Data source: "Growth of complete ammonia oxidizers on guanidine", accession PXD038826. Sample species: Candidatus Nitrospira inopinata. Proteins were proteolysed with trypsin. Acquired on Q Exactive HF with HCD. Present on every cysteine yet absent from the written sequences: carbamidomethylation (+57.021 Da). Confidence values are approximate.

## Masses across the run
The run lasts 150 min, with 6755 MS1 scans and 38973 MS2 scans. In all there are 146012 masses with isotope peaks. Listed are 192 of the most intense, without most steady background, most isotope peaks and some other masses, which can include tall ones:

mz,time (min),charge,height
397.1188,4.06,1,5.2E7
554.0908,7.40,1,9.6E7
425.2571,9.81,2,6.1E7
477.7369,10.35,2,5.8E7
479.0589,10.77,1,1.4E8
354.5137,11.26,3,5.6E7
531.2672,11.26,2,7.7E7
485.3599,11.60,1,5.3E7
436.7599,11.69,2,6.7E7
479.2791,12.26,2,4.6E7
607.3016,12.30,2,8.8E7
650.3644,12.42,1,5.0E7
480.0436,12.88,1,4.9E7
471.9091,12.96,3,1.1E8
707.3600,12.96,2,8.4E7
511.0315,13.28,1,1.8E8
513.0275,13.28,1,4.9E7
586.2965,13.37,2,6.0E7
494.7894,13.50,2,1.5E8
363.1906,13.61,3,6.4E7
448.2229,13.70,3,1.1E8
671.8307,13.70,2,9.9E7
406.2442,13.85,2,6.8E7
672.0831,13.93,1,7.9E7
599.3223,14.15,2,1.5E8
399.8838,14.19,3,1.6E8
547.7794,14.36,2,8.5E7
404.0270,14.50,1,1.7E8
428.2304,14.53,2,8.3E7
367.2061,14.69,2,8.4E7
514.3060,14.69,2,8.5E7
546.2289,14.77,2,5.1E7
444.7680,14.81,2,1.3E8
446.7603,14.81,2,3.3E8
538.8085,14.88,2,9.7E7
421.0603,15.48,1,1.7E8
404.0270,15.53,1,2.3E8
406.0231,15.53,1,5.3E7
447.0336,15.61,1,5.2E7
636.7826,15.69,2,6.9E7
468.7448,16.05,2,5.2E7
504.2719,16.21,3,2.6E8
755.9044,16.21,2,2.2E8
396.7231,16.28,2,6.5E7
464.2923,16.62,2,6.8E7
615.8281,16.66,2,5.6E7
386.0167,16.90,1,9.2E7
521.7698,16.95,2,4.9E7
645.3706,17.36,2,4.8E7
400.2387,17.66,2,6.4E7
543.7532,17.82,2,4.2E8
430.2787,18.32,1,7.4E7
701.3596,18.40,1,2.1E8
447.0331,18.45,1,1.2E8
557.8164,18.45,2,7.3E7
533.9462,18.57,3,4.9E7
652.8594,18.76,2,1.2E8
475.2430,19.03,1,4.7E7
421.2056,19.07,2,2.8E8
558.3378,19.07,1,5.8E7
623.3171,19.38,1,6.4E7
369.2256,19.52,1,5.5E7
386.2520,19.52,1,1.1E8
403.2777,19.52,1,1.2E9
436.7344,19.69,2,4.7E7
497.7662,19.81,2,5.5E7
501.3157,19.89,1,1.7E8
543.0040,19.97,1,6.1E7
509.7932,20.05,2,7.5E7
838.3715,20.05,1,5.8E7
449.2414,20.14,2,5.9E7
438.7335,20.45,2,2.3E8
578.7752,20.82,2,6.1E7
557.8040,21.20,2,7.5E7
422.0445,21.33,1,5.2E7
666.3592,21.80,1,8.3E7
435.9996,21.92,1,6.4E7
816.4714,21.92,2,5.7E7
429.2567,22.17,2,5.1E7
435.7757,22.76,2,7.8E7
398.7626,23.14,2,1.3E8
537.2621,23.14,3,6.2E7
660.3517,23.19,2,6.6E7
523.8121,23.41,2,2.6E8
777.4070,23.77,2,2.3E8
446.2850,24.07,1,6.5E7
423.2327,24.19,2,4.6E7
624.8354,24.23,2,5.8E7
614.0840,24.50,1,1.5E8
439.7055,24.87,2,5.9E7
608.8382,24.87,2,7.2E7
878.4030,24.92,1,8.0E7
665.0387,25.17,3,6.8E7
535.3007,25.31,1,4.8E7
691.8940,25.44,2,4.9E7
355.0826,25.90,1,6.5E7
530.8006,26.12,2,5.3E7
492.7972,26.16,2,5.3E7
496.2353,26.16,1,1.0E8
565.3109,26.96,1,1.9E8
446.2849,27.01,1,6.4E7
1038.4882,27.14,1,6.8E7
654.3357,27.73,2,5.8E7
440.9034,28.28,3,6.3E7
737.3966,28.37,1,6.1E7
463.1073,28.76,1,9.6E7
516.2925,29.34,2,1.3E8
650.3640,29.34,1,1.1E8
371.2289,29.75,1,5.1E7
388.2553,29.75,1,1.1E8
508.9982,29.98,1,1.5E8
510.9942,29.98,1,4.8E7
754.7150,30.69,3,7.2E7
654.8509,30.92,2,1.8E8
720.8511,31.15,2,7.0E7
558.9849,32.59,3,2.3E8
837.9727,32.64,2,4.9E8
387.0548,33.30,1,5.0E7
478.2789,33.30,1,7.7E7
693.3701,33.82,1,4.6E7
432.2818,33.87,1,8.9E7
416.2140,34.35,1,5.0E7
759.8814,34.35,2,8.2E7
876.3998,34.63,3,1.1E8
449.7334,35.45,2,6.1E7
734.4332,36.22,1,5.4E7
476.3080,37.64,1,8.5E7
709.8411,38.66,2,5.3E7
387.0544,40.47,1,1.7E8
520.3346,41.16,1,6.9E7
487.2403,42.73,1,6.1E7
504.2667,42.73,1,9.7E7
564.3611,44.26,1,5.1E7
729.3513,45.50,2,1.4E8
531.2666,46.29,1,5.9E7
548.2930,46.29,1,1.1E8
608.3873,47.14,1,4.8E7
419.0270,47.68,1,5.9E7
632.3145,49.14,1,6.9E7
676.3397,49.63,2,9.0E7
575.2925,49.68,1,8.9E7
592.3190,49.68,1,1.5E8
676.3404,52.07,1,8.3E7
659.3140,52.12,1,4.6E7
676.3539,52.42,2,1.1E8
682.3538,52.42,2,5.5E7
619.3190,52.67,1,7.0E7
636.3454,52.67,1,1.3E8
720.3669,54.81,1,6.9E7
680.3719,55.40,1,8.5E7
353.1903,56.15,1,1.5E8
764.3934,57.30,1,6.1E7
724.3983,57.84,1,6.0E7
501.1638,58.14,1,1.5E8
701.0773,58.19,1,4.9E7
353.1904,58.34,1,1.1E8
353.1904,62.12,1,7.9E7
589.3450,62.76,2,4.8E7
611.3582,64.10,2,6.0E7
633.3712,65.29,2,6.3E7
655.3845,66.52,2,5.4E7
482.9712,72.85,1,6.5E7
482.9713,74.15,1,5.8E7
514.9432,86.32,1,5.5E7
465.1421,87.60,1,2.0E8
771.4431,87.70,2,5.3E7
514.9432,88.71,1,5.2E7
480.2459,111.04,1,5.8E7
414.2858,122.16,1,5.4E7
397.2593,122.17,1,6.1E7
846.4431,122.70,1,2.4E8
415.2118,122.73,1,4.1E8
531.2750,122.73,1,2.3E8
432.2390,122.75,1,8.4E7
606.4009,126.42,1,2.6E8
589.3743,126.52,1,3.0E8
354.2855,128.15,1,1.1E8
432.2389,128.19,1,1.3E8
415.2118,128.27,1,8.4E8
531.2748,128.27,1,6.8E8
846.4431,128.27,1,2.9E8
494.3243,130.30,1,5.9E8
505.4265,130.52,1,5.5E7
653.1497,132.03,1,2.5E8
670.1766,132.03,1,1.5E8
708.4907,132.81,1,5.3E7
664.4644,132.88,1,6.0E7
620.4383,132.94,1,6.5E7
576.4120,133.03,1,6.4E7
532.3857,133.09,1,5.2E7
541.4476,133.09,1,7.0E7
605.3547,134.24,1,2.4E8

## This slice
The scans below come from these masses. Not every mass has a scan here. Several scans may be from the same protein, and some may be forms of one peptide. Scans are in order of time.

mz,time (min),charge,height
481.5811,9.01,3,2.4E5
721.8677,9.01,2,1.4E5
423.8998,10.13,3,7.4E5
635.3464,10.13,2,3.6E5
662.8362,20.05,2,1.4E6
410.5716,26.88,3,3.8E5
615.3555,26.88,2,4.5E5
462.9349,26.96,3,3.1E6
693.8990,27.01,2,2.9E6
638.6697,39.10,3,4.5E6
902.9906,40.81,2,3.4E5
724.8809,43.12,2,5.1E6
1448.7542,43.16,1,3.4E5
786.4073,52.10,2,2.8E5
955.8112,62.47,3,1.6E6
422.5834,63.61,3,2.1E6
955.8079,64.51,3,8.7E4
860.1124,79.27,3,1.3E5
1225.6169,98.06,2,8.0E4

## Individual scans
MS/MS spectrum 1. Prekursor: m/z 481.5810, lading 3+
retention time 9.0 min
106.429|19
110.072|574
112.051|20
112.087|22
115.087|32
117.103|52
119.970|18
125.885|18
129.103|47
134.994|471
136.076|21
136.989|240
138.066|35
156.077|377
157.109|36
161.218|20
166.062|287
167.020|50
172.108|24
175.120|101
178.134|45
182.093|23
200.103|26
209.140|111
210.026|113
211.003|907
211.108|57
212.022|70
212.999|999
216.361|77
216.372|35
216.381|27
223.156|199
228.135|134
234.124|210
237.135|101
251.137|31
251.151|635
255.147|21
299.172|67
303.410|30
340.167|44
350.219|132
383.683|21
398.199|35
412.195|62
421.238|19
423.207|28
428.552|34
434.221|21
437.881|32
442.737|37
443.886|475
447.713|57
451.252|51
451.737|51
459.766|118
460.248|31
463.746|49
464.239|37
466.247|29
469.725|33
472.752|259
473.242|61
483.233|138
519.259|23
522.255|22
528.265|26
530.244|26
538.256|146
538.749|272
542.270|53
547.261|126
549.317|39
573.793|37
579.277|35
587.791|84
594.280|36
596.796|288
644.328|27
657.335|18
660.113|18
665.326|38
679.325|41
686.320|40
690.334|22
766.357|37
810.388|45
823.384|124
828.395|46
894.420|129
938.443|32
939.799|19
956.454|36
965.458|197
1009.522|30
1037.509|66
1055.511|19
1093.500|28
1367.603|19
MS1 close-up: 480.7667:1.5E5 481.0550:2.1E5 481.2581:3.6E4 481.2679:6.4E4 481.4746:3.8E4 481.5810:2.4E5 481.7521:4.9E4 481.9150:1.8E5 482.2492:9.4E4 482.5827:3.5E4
Ion assignments: 156.077 [y(1) +H], 542.270 [y(4) +RTE], 679.325 [y(5) +H], 340.167 [y(5) 2+], 766.357 [y(6) +S], 383.683 [y(6) 2+], 823.384 [y(7) +G], 412.195 [y(7) 2+], 894.420 [y(8) +A], 447.713 [y(8) 2+], 965.458 [y(9) +A], 483.233 [y(9) 2+], 547.261 [y(10) 2+ +Q], 596.796 [y(11) 2+ +V], 398.199 [y(11) 3+], 665.326 [y(12) 2+ +H], 443.886 [y(12) 3+], 251.151 [b(2) +LH], 350.219 [b(3) +V], 549.317 [b(5) +QA], 644.328 [b(12) 2+], 138.066 [y(1)-H2O], 538.256 [y(10)-H2O 2+], 538.749 [y(10)-NH3 2+], 587.791 [y(11)-H2O 2+], 223.156 [a(2)], 200.103 [AAG internal], 299.172 [VQA internal], 110.072 [Imm-H], 112.087 [Imm-R-NH3]
Putative IDs:
- LHVQAAGSHRTEH [very high, 99%]
Protein: Squalene--hopene cyclase (shc, A0A0S4KTC5, Candidatus Nitrospira)

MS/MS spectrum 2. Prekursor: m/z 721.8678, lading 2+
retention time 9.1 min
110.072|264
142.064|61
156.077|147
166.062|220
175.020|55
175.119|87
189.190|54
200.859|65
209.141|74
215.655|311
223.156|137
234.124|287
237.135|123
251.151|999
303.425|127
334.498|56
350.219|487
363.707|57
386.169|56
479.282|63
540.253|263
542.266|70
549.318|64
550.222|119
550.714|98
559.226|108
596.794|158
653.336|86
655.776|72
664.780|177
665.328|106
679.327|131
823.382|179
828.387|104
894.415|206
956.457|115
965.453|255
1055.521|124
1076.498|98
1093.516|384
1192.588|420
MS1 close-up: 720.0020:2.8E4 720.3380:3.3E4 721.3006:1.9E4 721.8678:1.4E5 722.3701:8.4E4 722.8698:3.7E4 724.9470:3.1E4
The same neutral mass as scan 1, at another charge and at about the same time. The peaks in common include scan 1's y(1), y(4), y(5), y(7), y(8), y(9), y(11) 2+ and y(12) 2+.
Ion assignments: 156.077 [y(1) +H], 386.169 [y(3) +TE], 542.266 [y(4) +R], 679.327 [y(5) +H], 823.382 [y(7) +GS], 894.415 [y(8) +A], 965.453 [y(9) +A], 1093.516 [y(10) +Q], 1192.588 [y(11) +V], 596.794 [y(11) 2+], 665.328 [y(12) 2+ +H], 251.151 [b(2) +LH], 350.219 [b(3) +V], 549.318 [b(5) +QA], 1076.498 [y(10)-NH3], 223.156 [a(2)], 209.141 [HV-CO internal], 237.135 [HV internal], 110.072 [Imm-H]
Putative IDs:
- LHVQAAGSHRTEH [very high, 99%]
Protein: Squalene--hopene cyclase (shc, A0A0S4KTC5, Candidatus Nitrospira)

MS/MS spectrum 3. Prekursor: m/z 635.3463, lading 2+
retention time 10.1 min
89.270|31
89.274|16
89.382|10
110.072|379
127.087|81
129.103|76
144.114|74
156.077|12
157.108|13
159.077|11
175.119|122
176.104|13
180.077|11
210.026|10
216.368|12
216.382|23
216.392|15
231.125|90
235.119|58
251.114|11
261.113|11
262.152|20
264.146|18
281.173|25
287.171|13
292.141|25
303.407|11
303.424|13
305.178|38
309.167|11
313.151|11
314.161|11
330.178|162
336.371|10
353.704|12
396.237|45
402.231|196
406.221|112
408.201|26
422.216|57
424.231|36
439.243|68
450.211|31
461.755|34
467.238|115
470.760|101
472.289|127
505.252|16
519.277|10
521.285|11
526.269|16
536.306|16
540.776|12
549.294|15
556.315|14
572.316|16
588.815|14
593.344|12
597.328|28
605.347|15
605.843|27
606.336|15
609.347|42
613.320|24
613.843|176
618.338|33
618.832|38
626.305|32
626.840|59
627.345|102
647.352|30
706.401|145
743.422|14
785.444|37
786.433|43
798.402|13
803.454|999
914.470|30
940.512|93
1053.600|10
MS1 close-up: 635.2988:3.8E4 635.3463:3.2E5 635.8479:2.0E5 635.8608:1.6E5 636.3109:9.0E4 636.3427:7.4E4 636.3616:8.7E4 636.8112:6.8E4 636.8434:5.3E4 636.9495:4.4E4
Ion assignments: 175.119 [y(1) +R], 262.152 [y(2) +S], 472.289 [y(4) +PI], 609.347 [y(5) +H], 305.178 [y(5) 2+], 706.401 [y(6) +P], 353.704 [y(6) 2+], 803.454 [y(7) +P], 402.231 [y(7) 2+], 940.512 [y(8) +H], 470.760 [y(8) 2+], 556.315 [y(9) 2+ +K[Carbamyl]], 159.077 [b(2) +SA], 330.178 [b(3) +K[Carbamyl]], 467.238 [b(4) +H], 798.402 [b(7) +PPH], 157.108 [y(1)-H2O], 785.444 [y(7)-H2O], 786.433 [y(7)-NH3], 461.755 [y(8)-H2O 2+], 313.151 [b(3)-NH3], 450.211 [b(4)-NH3], 439.243 [a(4)], 235.119 [HP internal], 281.173 [K[Carbamyl]H-CO internal], 309.167 [K[Carbamyl]H internal], 406.221 [K[Carbamyl]HP internal], 110.072 [Imm-H]
Putative IDs:
- SAK[Carbamyl]HPPHPISR [high, 90%]
Protein: CinA-like protein (cinA, A0A0S4KW91, Candidatus Nitrospira)

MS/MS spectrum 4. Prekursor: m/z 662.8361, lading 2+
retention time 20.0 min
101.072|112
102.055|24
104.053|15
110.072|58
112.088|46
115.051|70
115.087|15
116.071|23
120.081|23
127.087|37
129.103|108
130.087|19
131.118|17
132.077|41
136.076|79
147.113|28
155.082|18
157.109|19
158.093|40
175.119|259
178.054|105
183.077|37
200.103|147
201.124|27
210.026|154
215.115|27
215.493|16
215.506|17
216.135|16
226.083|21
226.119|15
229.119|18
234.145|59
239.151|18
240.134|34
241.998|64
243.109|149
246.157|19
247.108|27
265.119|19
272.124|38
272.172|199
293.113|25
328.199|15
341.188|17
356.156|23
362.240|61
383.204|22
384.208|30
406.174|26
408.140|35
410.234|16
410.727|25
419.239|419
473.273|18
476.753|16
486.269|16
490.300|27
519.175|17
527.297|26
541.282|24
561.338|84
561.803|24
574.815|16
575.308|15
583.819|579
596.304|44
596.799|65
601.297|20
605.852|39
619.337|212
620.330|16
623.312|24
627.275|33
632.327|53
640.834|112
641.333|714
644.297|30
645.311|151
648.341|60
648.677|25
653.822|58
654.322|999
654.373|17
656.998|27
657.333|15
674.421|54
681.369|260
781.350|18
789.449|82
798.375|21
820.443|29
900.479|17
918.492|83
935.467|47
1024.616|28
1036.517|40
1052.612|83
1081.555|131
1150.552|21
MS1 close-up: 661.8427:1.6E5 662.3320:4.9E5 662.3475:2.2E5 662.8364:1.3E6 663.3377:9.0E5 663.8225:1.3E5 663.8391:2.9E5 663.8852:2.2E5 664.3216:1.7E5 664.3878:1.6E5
Ion assignments: 175.119 [y(1) +R], 246.157 [y(2) +A], 527.297 [y(5) +PPS], 681.369 [y(7) +PG], 341.188 [y(7) 2+], 419.239 [y(8) 2+ +R], 476.753 [y(9) 2+ +D], 583.819 [y(11) 2+ +LT], 272.124 [b(2) +[Carbamyl]-DL], 644.297 [b(5) +TDR], 798.375 [b(7) +PG], 1150.552 [b(11)], 157.109 [y(1)-H2O], 158.093 [y(1)-NH3], 820.443 [y(8)-NH3], 410.234 [y(8)-H2O 2+], 410.727 [y(8)-NH3 2+], 935.467 [y(9)-NH3], 1036.517 [y(10)-NH3], 574.815 [y(11)-H2O 2+], 575.308 [y(11)-NH3 2+], 627.275 [b(5)-NH3], 781.350 [b(7)-NH3], 654.322 [precursor-NH3 2+], 127.087 [PG-CO internal], 155.082 [PG internal], 486.269 [LTDR internal], 112.088 [Imm-R-NH3]
Putative IDs:
- [Carbamyl]-DLTDRPGPPSAR [moderate, 75%]
Protein: Orotate phosphoribosyltransferase (pyrE, A0A0S4KUN5, Candidatus Nitrospira), if the peptide is right

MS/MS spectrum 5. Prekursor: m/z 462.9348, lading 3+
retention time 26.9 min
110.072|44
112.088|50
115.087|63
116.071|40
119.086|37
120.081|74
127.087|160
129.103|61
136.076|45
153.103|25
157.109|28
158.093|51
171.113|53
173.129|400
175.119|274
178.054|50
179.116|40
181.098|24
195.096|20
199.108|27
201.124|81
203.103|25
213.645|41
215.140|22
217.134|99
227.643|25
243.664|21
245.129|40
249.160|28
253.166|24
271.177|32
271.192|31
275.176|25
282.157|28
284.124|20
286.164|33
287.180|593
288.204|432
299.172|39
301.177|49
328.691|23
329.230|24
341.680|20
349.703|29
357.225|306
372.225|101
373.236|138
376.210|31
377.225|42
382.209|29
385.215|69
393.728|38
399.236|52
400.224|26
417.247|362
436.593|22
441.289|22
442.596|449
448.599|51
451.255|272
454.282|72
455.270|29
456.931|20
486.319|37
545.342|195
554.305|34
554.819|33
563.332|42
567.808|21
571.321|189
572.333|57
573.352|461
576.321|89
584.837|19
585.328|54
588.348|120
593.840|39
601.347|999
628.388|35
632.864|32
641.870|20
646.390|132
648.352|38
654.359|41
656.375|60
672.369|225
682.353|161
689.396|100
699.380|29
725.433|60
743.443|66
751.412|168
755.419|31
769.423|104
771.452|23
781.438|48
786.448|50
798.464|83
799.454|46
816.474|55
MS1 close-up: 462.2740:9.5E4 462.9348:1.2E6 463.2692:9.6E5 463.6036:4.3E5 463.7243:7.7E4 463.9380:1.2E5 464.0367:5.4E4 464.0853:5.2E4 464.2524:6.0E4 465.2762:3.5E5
Ion assignments: 175.119 [y(1) +R], 288.204 [y(2) +L], 417.247 [y(3) +E], 588.348 [y(4) +K[Carbamyl]], 689.396 [y(5) +T], 786.448 [y(6) +P], 393.728 [y(6) 2+], 593.840 [y(9) 2+ +RPF], 201.124 [b(2) +SL], 357.225 [b(3) +R], 179.116 [b(3) 2+], 454.282 [b(4) +P], 227.643 [b(4) 2+], 601.347 [b(5) +F], 301.177 [b(5) 2+], 349.703 [b(6) 2+ +P], 799.454 [b(7) +T], 400.224 [b(7) 2+], 157.109 [y(1)-H2O], 158.093 [y(1)-NH3], 271.177 [y(2)-NH3], 399.236 [y(3)-H2O], 571.321 [y(4)-NH3], 286.164 [y(4)-NH3 2+], 672.369 [y(5)-NH3], 769.423 [y(6)-NH3], 385.215 [y(6)-NH3 2+], 584.837 [y(9)-H2O 2+], 585.328 [y(9)-NH3 2+], 641.870 [y(10)-NH3 2+], 781.438 [b(7)-H2O], 173.129 [a(2)], 329.230 [a(3)], 573.352 [a(5)], 771.452 [a(7)], 456.931 [precursor-H2O 3+], 171.113 [PT-CO internal], 181.098 [PT-H2O internal], 199.108 [PT internal], 217.134 [PF-CO internal], 245.129 [PF internal], 112.088 [Imm-R-NH3], 120.081 [Imm-F]
Putative IDs:
- SLRPFPTK[Carbamyl]ELR [high, 90%]
Protein: 2-oxoglutarate:ferredoxin oxidoredutase alpha subunit (forA, A0A0S4KPW9, Candidatus Nitrospira)

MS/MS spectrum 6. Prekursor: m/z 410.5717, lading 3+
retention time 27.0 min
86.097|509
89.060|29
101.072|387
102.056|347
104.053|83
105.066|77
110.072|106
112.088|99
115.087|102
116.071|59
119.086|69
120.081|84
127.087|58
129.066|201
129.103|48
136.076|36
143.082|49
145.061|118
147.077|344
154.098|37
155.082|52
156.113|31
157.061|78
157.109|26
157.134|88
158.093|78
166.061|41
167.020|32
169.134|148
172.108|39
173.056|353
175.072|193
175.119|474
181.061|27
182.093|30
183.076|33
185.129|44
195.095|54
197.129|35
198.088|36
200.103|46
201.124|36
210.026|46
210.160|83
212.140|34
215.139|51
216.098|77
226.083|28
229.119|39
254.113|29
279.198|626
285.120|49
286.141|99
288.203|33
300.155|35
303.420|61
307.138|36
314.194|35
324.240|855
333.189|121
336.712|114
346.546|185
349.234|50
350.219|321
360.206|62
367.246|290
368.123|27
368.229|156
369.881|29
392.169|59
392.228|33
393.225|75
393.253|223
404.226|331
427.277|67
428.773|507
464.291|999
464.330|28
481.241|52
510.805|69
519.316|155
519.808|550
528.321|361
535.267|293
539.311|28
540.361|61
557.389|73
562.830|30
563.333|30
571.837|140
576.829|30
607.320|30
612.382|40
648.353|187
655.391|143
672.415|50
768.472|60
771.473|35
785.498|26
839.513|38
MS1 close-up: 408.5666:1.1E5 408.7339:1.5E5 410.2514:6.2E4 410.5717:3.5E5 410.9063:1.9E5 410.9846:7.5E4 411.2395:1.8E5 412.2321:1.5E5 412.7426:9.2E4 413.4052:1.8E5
Ion assignments: 175.119 [y(1) +R], 557.389 [y(4) +LLR], 279.198 [y(4) 2+], 672.415 [y(5) +D], 336.712 [y(5) 2+], 785.498 [y(6) +L], 393.253 [y(6) 2+], 428.773 [y(7) 2+ +A], 464.291 [y(8) 2+ +A], 528.321 [y(9) 2+ +Q], 571.837 [y(10) 2+ +S], 175.072 [b(2) +SS], 157.109 [y(1)-H2O], 158.093 [y(1)-NH3], 314.194 [y(2)-NH3], 427.277 [y(3)-NH3], 540.361 [y(4)-NH3], 655.391 [y(5)-NH3], 768.472 [y(6)-NH3], 839.513 [y(7)-NH3], 519.316 [y(9)-H2O 2+], 519.808 [y(9)-NH3 2+], 562.830 [y(10)-H2O 2+], 157.061 [b(2)-H2O], 285.120 [b(3)-H2O], 147.077 [a(2)], 115.087 [AA-CO internal], 143.082 [AA internal], 157.134 [AL-CO internal], 172.108 [QA-CO internal], 185.129 [AL internal], 198.088 [SQ-H2O internal], 200.103 [QA internal], 201.124 [LD-CO internal], 216.098 [SQ internal], 229.119 [LD internal], 300.155 [ALD internal], 86.097 [Imm-L/I], 101.072 [Imm-Q], 112.088 [Imm-R-NH3], 563.333 [y(10)-H2O 2+ iso1]
Putative IDs:
- SSQAALDLLRR [very high, 99%]
Protein: CinA-like protein (cinA, A0A0S4KW91, Candidatus Nitrospira)

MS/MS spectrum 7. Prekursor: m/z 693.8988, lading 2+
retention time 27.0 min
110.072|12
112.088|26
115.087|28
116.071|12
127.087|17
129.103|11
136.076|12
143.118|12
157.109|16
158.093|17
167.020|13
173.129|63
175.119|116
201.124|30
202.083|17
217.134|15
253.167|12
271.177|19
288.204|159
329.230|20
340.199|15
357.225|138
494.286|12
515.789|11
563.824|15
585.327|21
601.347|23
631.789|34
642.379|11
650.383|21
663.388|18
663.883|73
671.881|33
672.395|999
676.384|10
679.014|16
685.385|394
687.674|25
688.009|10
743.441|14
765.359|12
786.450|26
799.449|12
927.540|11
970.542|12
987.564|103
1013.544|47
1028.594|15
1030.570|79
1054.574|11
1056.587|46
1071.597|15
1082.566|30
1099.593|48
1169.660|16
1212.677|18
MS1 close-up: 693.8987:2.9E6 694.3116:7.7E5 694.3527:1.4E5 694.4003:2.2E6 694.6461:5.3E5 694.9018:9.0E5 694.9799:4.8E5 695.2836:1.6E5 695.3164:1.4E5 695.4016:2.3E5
The same neutral mass as scan 5, in a different charge state and at about the same time. Shared peaks include that scan's b(2), b(3), b(5), b(7), y(1), y(2) and y(6).
Ion assignments: 175.119 [y(1) +R], 288.204 [y(2) +L], 786.450 [y(6)], 1030.570 [y(8) +PF], 515.789 [y(8) 2+], 650.383 [y(10) 2+ +LR], 201.124 [b(2) +SL], 357.225 [b(3) +R], 601.347 [b(5) +PF], 799.449 [b(7) +PT], 970.542 [b(8) +K[Carbamyl]], 1099.593 [b(9) +E], 1212.677 [b(10) +L], 157.109 [y(1)-H2O], 158.093 [y(1)-NH3], 271.177 [y(2)-NH3], 1013.544 [y(8)-NH3], 585.327 [y(9)-NH3 2+], 340.199 [b(3)-NH3], 1082.566 [b(9)-NH3], 173.129 [a(2)], 329.230 [a(3)], 1071.597 [a(9)], 685.385 [precursor-NH3 2+], 112.088 [Imm-R-NH3]
Putative IDs:
- SLRPFPTK[Carbamyl]ELR [high, 90%]
Protein: 2-oxoglutarate:ferredoxin oxidoredutase alpha subunit (forA, A0A0S4KPW9, Candidatus Nitrospira)

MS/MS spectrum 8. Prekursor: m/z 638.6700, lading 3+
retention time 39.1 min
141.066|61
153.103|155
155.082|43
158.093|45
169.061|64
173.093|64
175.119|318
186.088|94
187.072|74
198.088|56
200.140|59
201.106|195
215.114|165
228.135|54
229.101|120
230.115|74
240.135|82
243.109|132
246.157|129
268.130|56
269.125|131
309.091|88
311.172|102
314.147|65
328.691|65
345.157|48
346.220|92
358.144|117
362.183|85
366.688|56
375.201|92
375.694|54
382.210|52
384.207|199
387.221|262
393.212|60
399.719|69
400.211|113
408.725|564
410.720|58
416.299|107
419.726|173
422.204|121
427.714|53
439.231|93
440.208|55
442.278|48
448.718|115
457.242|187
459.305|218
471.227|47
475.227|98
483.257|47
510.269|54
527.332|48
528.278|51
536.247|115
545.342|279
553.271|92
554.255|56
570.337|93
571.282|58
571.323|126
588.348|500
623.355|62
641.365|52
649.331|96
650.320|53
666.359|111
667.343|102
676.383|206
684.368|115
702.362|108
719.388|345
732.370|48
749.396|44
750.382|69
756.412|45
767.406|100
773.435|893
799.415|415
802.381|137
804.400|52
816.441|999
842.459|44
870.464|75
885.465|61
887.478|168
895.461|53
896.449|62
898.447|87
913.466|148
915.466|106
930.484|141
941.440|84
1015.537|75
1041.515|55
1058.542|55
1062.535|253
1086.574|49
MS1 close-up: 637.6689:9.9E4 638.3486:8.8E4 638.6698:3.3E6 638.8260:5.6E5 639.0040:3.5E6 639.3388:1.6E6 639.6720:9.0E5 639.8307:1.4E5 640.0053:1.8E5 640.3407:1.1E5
Ion assignments: -
Putative IDs: no peptide assigned

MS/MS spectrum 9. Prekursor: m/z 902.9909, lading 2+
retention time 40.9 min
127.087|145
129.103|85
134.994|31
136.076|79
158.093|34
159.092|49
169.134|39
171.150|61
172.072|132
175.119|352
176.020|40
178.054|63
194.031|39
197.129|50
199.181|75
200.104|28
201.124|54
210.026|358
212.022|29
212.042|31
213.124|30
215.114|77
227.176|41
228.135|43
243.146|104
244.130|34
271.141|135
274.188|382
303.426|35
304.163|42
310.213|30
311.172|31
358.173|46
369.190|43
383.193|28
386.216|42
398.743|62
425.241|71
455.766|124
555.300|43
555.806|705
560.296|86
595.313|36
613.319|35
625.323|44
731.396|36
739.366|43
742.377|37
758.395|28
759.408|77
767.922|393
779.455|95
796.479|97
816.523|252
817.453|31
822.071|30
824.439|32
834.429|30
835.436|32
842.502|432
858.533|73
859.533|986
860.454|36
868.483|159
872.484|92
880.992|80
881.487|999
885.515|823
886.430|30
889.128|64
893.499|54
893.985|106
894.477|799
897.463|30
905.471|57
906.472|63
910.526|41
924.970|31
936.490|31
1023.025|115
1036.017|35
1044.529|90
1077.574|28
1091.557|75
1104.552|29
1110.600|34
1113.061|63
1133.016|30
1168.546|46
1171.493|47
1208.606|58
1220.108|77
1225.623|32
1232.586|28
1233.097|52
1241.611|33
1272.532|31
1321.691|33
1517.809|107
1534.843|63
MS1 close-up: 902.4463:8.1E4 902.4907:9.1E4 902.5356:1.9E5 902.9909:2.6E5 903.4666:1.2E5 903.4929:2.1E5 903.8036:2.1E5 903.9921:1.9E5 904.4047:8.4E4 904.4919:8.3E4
Ion assignments: 175.119 [y(1) +R], 796.479 [y(7)], 910.526 [y(8) +N], 455.766 [y(8) 2+], 1110.600 [y(10) +AE], 555.806 [y(10) 2+], 1225.623 [y(11) +D], 613.319 [y(11) 2+], 1534.843 [y(14) +PVL], 767.922 [y(14) 2+], 817.453 [y(15) 2+ +V], 172.072 [b(2) +[Carbamyl]-GA], 271.141 [b(3) +V], 158.093 [y(1)-NH3], 779.455 [y(7)-NH3], 893.499 [y(8)-NH3], 1208.606 [y(11)-NH3], 1321.691 [y(12)-NH3], 1517.809 [y(14)-NH3], 759.408 [y(14)-NH3 2+], 243.146 [a(3)], 893.985 [precursor-H2O 2+], 894.477 [precursor-NH3 2+], 310.213 [PVL internal], 425.241 [PVLD internal], 625.323 [PVLDAE internal]
Putative IDs:
- [Carbamyl]-GAVPVLDAENPPARLSR [low, 40%]
Protein: 2-oxoglutarate:ferredoxin oxidoredutase alpha subunit (forA, A0A0S4KPW9, Candidatus Nitrospira), if the peptide is right

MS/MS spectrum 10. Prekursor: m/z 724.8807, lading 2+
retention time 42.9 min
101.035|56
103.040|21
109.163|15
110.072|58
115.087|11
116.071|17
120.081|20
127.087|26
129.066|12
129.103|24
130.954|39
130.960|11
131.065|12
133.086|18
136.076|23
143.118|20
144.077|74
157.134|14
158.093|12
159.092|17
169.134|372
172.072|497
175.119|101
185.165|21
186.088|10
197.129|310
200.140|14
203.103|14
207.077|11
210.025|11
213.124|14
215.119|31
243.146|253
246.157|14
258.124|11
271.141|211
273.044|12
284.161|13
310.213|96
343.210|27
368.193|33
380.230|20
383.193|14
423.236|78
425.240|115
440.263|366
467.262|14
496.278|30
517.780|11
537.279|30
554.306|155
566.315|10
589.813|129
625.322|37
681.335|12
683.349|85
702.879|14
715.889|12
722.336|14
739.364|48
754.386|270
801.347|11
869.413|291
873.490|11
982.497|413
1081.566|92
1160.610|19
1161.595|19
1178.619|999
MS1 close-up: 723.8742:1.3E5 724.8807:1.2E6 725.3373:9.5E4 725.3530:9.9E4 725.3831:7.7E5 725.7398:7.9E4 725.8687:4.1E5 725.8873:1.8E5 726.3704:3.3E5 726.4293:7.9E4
Ion assignments: 175.119 [y(1) +R], 246.157 [y(2) +A], 343.210 [y(3) +P], 440.263 [y(4) +P], 554.306 [y(5) +N], 683.349 [y(6) +E], 754.386 [y(7) +A], 869.413 [y(8) +D], 982.497 [y(9) +L], 1081.566 [y(10) +V], 1178.619 [y(11) +P], 589.813 [y(11) 2+], 101.035 [b(1) +[Carbamyl]-G], 172.072 [b(2) +A], 271.141 [b(3) +V], 368.193 [b(4) +P], 467.262 [b(5) +V], 158.093 [y(1)-NH3], 423.236 [y(4)-NH3], 537.279 [y(5)-NH3], 1160.610 [y(11)-H2O], 1161.595 [y(11)-NH3], 144.077 [a(2)], 243.146 [a(3)], 169.134 [VP-CO internal], 197.129 [VP internal], 310.213 [PVL internal], 425.240 [PVLD internal], 496.278 [PVLDA internal], 625.322 [PVLDAE internal]
Putative IDs:
- [Carbamyl]-GAVPVLDAENPPAR [high, 90%]
Protein: 2-oxoglutarate:ferredoxin oxidoredutase alpha subunit (forA, A0A0S4KPW9, Candidatus Nitrospira)

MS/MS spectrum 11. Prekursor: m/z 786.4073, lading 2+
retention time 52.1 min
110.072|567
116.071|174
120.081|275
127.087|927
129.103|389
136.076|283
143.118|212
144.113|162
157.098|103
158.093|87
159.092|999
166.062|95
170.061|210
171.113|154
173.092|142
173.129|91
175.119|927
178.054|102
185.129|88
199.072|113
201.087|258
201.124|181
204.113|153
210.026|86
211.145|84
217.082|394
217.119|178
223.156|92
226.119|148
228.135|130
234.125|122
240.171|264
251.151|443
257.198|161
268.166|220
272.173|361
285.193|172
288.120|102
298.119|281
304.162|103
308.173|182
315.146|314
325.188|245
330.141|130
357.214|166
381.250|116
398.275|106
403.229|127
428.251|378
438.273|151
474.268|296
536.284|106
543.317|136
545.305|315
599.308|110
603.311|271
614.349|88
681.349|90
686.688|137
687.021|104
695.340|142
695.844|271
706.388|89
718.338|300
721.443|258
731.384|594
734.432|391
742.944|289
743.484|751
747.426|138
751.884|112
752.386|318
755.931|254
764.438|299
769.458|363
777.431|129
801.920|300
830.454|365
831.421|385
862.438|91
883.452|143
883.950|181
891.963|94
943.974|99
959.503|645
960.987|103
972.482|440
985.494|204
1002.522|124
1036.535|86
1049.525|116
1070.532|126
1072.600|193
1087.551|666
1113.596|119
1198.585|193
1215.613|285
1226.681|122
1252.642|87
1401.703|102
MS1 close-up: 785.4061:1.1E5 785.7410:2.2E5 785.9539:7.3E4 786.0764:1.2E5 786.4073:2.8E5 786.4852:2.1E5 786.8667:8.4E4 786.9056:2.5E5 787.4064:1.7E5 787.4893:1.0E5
Ion assignments: 175.119 [y(1) +R], 304.162 [y(2) +E], 403.229 [y(3) +V], 474.268 [y(4) +A], 545.305 [y(5) +A], 731.384 [y(6) +W], 830.454 [y(7) +V], 959.503 [y(8) +E], 1087.551 [y(9) +Q], 1215.613 [y(10) +Q], 1401.703 [y(11) +W], 171.113 [b(2) +AV], 158.093 [y(1)-NH3], 1070.532 [y(9)-NH3], 1198.585 [y(10)-NH3], 599.308 [y(10)-H2O 2+], 143.118 [a(2)], 159.092 [Imm-W]
Putative IDs:
- AVWQQEVWAAVER [very high, 99%]
Protein: 2-oxoglutarate:ferredoxin oxidoredutase alpha subunit (forA, A0A0S4KPW9, Candidatus Nitrospira)

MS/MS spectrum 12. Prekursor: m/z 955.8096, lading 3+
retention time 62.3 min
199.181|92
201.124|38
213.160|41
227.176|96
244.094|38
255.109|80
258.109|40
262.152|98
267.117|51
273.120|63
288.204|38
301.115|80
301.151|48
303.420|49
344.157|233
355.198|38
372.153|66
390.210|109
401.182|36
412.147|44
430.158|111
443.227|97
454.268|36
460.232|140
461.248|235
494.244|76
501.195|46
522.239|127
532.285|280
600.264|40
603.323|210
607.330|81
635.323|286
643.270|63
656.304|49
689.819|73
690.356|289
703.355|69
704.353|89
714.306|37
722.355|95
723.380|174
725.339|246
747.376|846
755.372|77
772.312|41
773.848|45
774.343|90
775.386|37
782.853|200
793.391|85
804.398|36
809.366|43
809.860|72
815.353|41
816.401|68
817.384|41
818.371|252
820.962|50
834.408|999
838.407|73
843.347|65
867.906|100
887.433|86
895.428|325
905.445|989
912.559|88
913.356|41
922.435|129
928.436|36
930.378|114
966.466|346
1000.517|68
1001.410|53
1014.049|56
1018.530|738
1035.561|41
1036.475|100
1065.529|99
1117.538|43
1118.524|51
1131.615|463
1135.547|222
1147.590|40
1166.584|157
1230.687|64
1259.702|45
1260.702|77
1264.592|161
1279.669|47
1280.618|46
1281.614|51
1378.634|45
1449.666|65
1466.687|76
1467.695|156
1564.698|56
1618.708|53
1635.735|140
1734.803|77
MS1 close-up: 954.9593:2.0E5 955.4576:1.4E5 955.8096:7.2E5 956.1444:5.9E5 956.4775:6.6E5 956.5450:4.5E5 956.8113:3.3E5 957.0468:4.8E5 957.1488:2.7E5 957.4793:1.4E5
Ion assignments: 262.152 [y(2) +SR], 390.210 [y(3) +Q], 461.248 [y(4) +A], 532.285 [y(5) +A], 603.323 [y(6) +A], 690.356 [y(7) +S], 747.376 [y(8) +G], 834.408 [y(9) +S], 905.445 [y(10) +A], 1018.530 [y(11) +I], 1131.615 [y(12) +I], 1230.687 [y(13) +V], 522.239 [b(5)], 635.323 [b(6) +L], 722.355 [b(7) +S], 793.391 [b(8) +A], 922.435 [b(9) +E], 1036.475 [b(10) +N], 1135.547 [b(11) +V], 1264.592 [b(12) +E], 1378.634 [b(13) +N], 1449.666 [b(14) +A], 1564.698 [b(15) +D], 1635.735 [b(16) +A], 1734.803 [b(17) +V], 816.401 [y(9)-H2O], 817.384 [y(9)-NH3], 887.433 [y(10)-H2O], 1000.517 [y(11)-H2O], 607.330 [y(13)-NH3 2+], 775.386 [b(8)-H2O], 1117.538 [b(11)-H2O], 1118.524 [b(11)-NH3], 1618.708 [b(16)-NH3], 267.117 [a(2)], 494.244 [a(5)], 199.181 [LL-CO internal], 201.124 [LS internal], 213.160 [VI internal], 227.176 [LL internal], 244.094 [EN internal], 258.109 [ADA internal], 301.115 [NAD internal], 301.151 [SAAA internal], 372.153 [NADA internal], 430.158 [ENAD internal]
Putative IDs:
- YMGGLLSAENVENADAVIIASGSAAAQSR [very high, 99%]
Protein: 2-oxoglutarate:ferredoxin oxidoredutase alpha subunit (forA, A0A0S4KPW9, Candidatus Nitrospira)

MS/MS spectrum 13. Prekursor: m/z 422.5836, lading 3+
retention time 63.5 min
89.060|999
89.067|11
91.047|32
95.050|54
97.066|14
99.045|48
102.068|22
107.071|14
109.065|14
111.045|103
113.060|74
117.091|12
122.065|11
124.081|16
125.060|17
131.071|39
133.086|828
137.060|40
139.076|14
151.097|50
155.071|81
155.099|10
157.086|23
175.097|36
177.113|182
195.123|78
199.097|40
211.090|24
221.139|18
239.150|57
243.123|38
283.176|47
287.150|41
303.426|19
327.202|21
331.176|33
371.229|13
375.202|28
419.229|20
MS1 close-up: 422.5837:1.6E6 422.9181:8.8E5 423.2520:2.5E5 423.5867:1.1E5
Ion assignments: -
Putative IDs: no reliable match

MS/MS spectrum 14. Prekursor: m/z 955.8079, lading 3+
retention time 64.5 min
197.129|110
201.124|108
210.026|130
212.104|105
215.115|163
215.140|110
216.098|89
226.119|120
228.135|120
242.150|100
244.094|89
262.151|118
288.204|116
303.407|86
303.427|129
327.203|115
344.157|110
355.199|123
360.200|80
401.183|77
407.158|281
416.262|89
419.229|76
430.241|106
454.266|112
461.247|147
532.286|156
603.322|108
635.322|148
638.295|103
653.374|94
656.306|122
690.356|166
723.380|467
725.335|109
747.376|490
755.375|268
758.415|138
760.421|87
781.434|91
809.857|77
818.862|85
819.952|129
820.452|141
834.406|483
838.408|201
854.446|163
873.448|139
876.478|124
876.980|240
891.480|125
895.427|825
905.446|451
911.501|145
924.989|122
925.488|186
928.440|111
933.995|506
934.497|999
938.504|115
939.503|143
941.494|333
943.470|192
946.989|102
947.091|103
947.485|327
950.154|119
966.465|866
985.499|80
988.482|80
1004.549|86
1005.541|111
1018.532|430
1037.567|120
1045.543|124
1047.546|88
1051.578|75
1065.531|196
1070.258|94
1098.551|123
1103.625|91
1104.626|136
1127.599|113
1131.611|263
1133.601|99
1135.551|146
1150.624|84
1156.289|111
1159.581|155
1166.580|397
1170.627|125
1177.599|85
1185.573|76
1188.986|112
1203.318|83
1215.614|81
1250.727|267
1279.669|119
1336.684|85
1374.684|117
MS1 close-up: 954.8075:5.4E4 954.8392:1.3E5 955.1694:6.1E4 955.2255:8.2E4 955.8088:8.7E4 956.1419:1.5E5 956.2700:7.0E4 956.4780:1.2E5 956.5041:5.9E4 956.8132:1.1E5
Same precursor as scan 12, but 2 min later. Shared peaks include scan 12's y(5), y(6), y(7), y(8), y(9), y(10), y(11) and y(12).
Ion assignments: 262.151 [y(2) +SR], 461.247 [y(4) +AQ], 532.286 [y(5) +A], 603.322 [y(6) +A], 690.356 [y(7) +S], 747.376 [y(8) +G], 834.406 [y(9) +S], 905.446 [y(10) +A], 1018.532 [y(11) +I], 1131.611 [y(12) +I], 635.322 [b(6)], 1135.551 [b(11)]
Putative IDs:
- YMGGLLSAENVENADAVIIASGSAAAQSR [high, 90%]
Protein: 2-oxoglutarate:ferredoxin oxidoredutase alpha subunit (forA, A0A0S4KPW9, Candidatus Nitrospira)

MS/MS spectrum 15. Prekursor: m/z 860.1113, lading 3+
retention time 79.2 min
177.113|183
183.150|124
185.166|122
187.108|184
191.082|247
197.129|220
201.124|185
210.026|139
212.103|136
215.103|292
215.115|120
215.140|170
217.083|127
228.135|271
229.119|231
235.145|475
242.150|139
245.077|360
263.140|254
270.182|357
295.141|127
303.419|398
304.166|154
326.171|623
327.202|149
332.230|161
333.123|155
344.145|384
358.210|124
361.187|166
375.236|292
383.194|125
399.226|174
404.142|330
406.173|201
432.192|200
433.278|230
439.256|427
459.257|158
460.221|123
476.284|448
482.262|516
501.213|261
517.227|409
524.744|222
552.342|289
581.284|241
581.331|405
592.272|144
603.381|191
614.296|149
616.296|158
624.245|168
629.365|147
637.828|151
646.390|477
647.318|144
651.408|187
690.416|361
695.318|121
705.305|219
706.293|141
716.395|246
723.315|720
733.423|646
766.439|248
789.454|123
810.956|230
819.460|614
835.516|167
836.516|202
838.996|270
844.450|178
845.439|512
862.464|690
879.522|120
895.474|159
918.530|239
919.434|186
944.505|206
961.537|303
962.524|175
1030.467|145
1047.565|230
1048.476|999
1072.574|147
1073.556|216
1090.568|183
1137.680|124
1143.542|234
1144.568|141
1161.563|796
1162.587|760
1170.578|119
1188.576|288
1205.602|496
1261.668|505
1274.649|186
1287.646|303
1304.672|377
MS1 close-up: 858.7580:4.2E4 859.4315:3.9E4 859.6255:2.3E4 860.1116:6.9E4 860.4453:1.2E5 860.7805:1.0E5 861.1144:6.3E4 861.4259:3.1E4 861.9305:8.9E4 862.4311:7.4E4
Ion assignments: 375.236 [y(3) +GK[Carbamyl]K], 476.284 [y(4) +T], 646.390 [y(6) +GL], 733.423 [y(7) +S], 862.464 [y(8) +E], 961.537 [y(9) +V], 1090.568 [y(10) +E], 1205.602 [y(11) +D], 1304.672 [y(12) +V], 263.140 [b(2) +VY], 592.272 [b(6)], 723.315 [b(7) +M], 919.434 [b(9) +PV], 1048.476 [b(10) +E], 1161.563 [b(11) +L], 1274.649 [b(12) +I], 358.210 [y(3)-NH3], 459.257 [y(4)-NH3], 629.365 [y(6)-NH3], 716.395 [y(7)-NH3], 844.450 [y(8)-H2O], 845.439 [y(8)-NH3], 944.505 [y(9)-NH3], 1072.574 [y(10)-H2O], 1073.556 [y(10)-NH3], 1188.576 [y(11)-NH3], 1287.646 [y(12)-NH3], 705.305 [b(7)-H2O], 706.293 [b(7)-NH3], 1030.467 [b(10)-H2O], 235.145 [a(2)], 695.318 [a(7)], 187.108 [VD-CO internal], 197.129 [PV internal], 201.124 [VE-CO internal], 215.103 [VD internal], 215.140 [LT internal], 217.083 [ES internal], 229.119 [VE internal], 245.077 [DE internal], 326.171 [PVE internal], 344.145 [VDE internal], 406.173 [YGGQ internal], 439.256 [PVEL internal], 552.342 [PVELI internal], 651.408 [PVELIV internal]
Putative IDs:
- VYGGQSMPVELIVDEVESGLTGK[Carbamyl]K [high, 90%]
Protein: 2-oxoglutarate:ferredoxin oxidoredutase alpha subunit (forA, A0A0S4KPW9, Candidatus Nitrospira)

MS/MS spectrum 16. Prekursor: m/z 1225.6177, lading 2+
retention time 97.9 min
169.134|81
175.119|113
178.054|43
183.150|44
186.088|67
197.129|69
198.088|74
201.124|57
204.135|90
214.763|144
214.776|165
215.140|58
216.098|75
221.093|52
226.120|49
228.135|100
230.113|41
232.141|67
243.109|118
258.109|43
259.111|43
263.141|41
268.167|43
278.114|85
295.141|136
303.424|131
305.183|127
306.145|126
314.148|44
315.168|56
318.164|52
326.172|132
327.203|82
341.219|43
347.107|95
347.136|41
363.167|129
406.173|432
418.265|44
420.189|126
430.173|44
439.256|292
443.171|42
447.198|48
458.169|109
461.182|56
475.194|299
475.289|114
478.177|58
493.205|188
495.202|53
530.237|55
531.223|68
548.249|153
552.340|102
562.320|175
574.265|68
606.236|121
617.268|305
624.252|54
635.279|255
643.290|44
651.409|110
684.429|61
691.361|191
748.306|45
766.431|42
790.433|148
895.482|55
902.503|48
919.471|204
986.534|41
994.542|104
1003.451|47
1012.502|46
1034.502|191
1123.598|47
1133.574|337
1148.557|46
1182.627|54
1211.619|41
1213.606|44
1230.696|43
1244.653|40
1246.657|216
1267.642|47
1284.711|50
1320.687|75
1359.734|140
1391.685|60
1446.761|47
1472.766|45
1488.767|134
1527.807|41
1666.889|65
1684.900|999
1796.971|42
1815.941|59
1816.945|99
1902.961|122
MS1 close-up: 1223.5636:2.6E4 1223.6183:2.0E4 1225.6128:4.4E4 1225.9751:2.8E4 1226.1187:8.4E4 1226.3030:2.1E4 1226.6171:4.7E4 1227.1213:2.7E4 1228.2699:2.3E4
Ion assignments: 204.135 [y(2) +GK], 305.183 [y(3) +T], 418.265 [y(4) +L], 475.289 [y(5) +G], 562.320 [y(6) +S], 691.361 [y(7) +E], 790.433 [y(8) +V], 919.471 [y(9) +E], 1034.502 [y(10) +D], 1133.574 [y(11) +V], 1246.657 [y(12) +I], 1359.734 [y(13) +L], 1488.767 [y(14) +E], 1684.900 [y(16) +PV], 1815.941 [y(17) +M], 1902.961 [y(18) +S], 306.145 [b(2) +[Carbamyl]-VY], 363.167 [b(3) +G], 420.189 [b(4) +G], 548.249 [b(5) +Q], 635.279 [b(6) +S], 1666.889 [y(16)-H2O], 530.237 [b(5)-H2O], 531.223 [b(5)-NH3], 617.268 [b(6)-H2O], 748.306 [b(7)-H2O], 169.134 [PV-CO internal], 186.088 [GQ internal], 197.129 [PV internal], 198.088 [QS-H2O internal], 215.140 [LT internal], 216.098 [QS internal], 221.093 [YG internal], 243.109 [GGQ internal], 278.114 [YGG internal], 326.172 [PVE internal], 347.136 [QSM internal], 406.173 [YGGQ internal], 439.256 [PVEL internal], 552.340 [PVELI internal], 651.409 [PVELIV internal], 1816.945 [y(17) iso1]
Putative IDs:
- [Carbamyl]-VYGGQSMPVELIVDEVESGLTGK [high, 85%]
Protein: 2-oxoglutarate:ferredoxin oxidoredutase alpha subunit (forA, A0A0S4KPW9, Candidatus Nitrospira)

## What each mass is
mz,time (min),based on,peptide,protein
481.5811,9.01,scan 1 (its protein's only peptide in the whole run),LHVQAAGSHRTEH,shc (rests on one peptide)
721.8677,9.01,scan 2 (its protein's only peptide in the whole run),LHVQAAGSHRTEH,shc (rests on one peptide)
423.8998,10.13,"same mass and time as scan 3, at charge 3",SAK[Carbamyl]HPPHPISR,cinA
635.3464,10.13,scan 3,SAK[Carbamyl]HPPHPISR,cinA
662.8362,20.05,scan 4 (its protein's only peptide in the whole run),[Carbamyl]-DLTDRPGPPSAR (uncertain),"pyrE, if the peptide is right (rests on one peptide)"
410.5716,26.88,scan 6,SSQAALDLLRR,cinA
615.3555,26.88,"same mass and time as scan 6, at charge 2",SSQAALDLLRR,cinA
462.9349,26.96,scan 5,SLRPFPTK[Carbamyl]ELR,forA
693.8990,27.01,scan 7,SLRPFPTK[Carbamyl]ELR,forA
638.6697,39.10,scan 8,unassigned,-
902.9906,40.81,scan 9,[Carbamyl]-GAVPVLDAENPPARLSR (only a guess),"forA, if the peptide is right"
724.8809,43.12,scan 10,[Carbamyl]-GAVPVLDAENPPAR,forA
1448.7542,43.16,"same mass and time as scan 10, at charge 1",[Carbamyl]-GAVPVLDAENPPAR,forA
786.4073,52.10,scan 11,AVWQQEVWAAVER,forA
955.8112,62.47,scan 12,YMGGLLSAENVENADAVIIASGSAAAQSR,forA
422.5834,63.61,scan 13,unassigned,-
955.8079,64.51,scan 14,YMGGLLSAENVENADAVIIASGSAAAQSR,forA
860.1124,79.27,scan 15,VYGGQSMPVELIVDEVESGLTGK[Carbamyl]K,forA
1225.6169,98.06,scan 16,[Carbamyl]-VYGGQSMPVELIVDEVESGLTGK,forA

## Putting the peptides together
- Scans 3 and 6: 2 peptides of CinA-like protein (cinA, A0A0S4KW91, Candidatus Nitrospira). These scans cover residues 185-195 and 413-423 of its 430 residues.
- Scans 5, 7, 10, 11, 12, 14, 15 and 16: 6 peptides of 2-oxoglutarate:ferredoxin oxidoredutase alpha subunit (forA, A0A0S4KPW9, Candidatus Nitrospira). These scans cover residues 243-256, 275-287, 295-323, 343-353 and 395-418 of its 444 residues. Scan 9 may belong here too.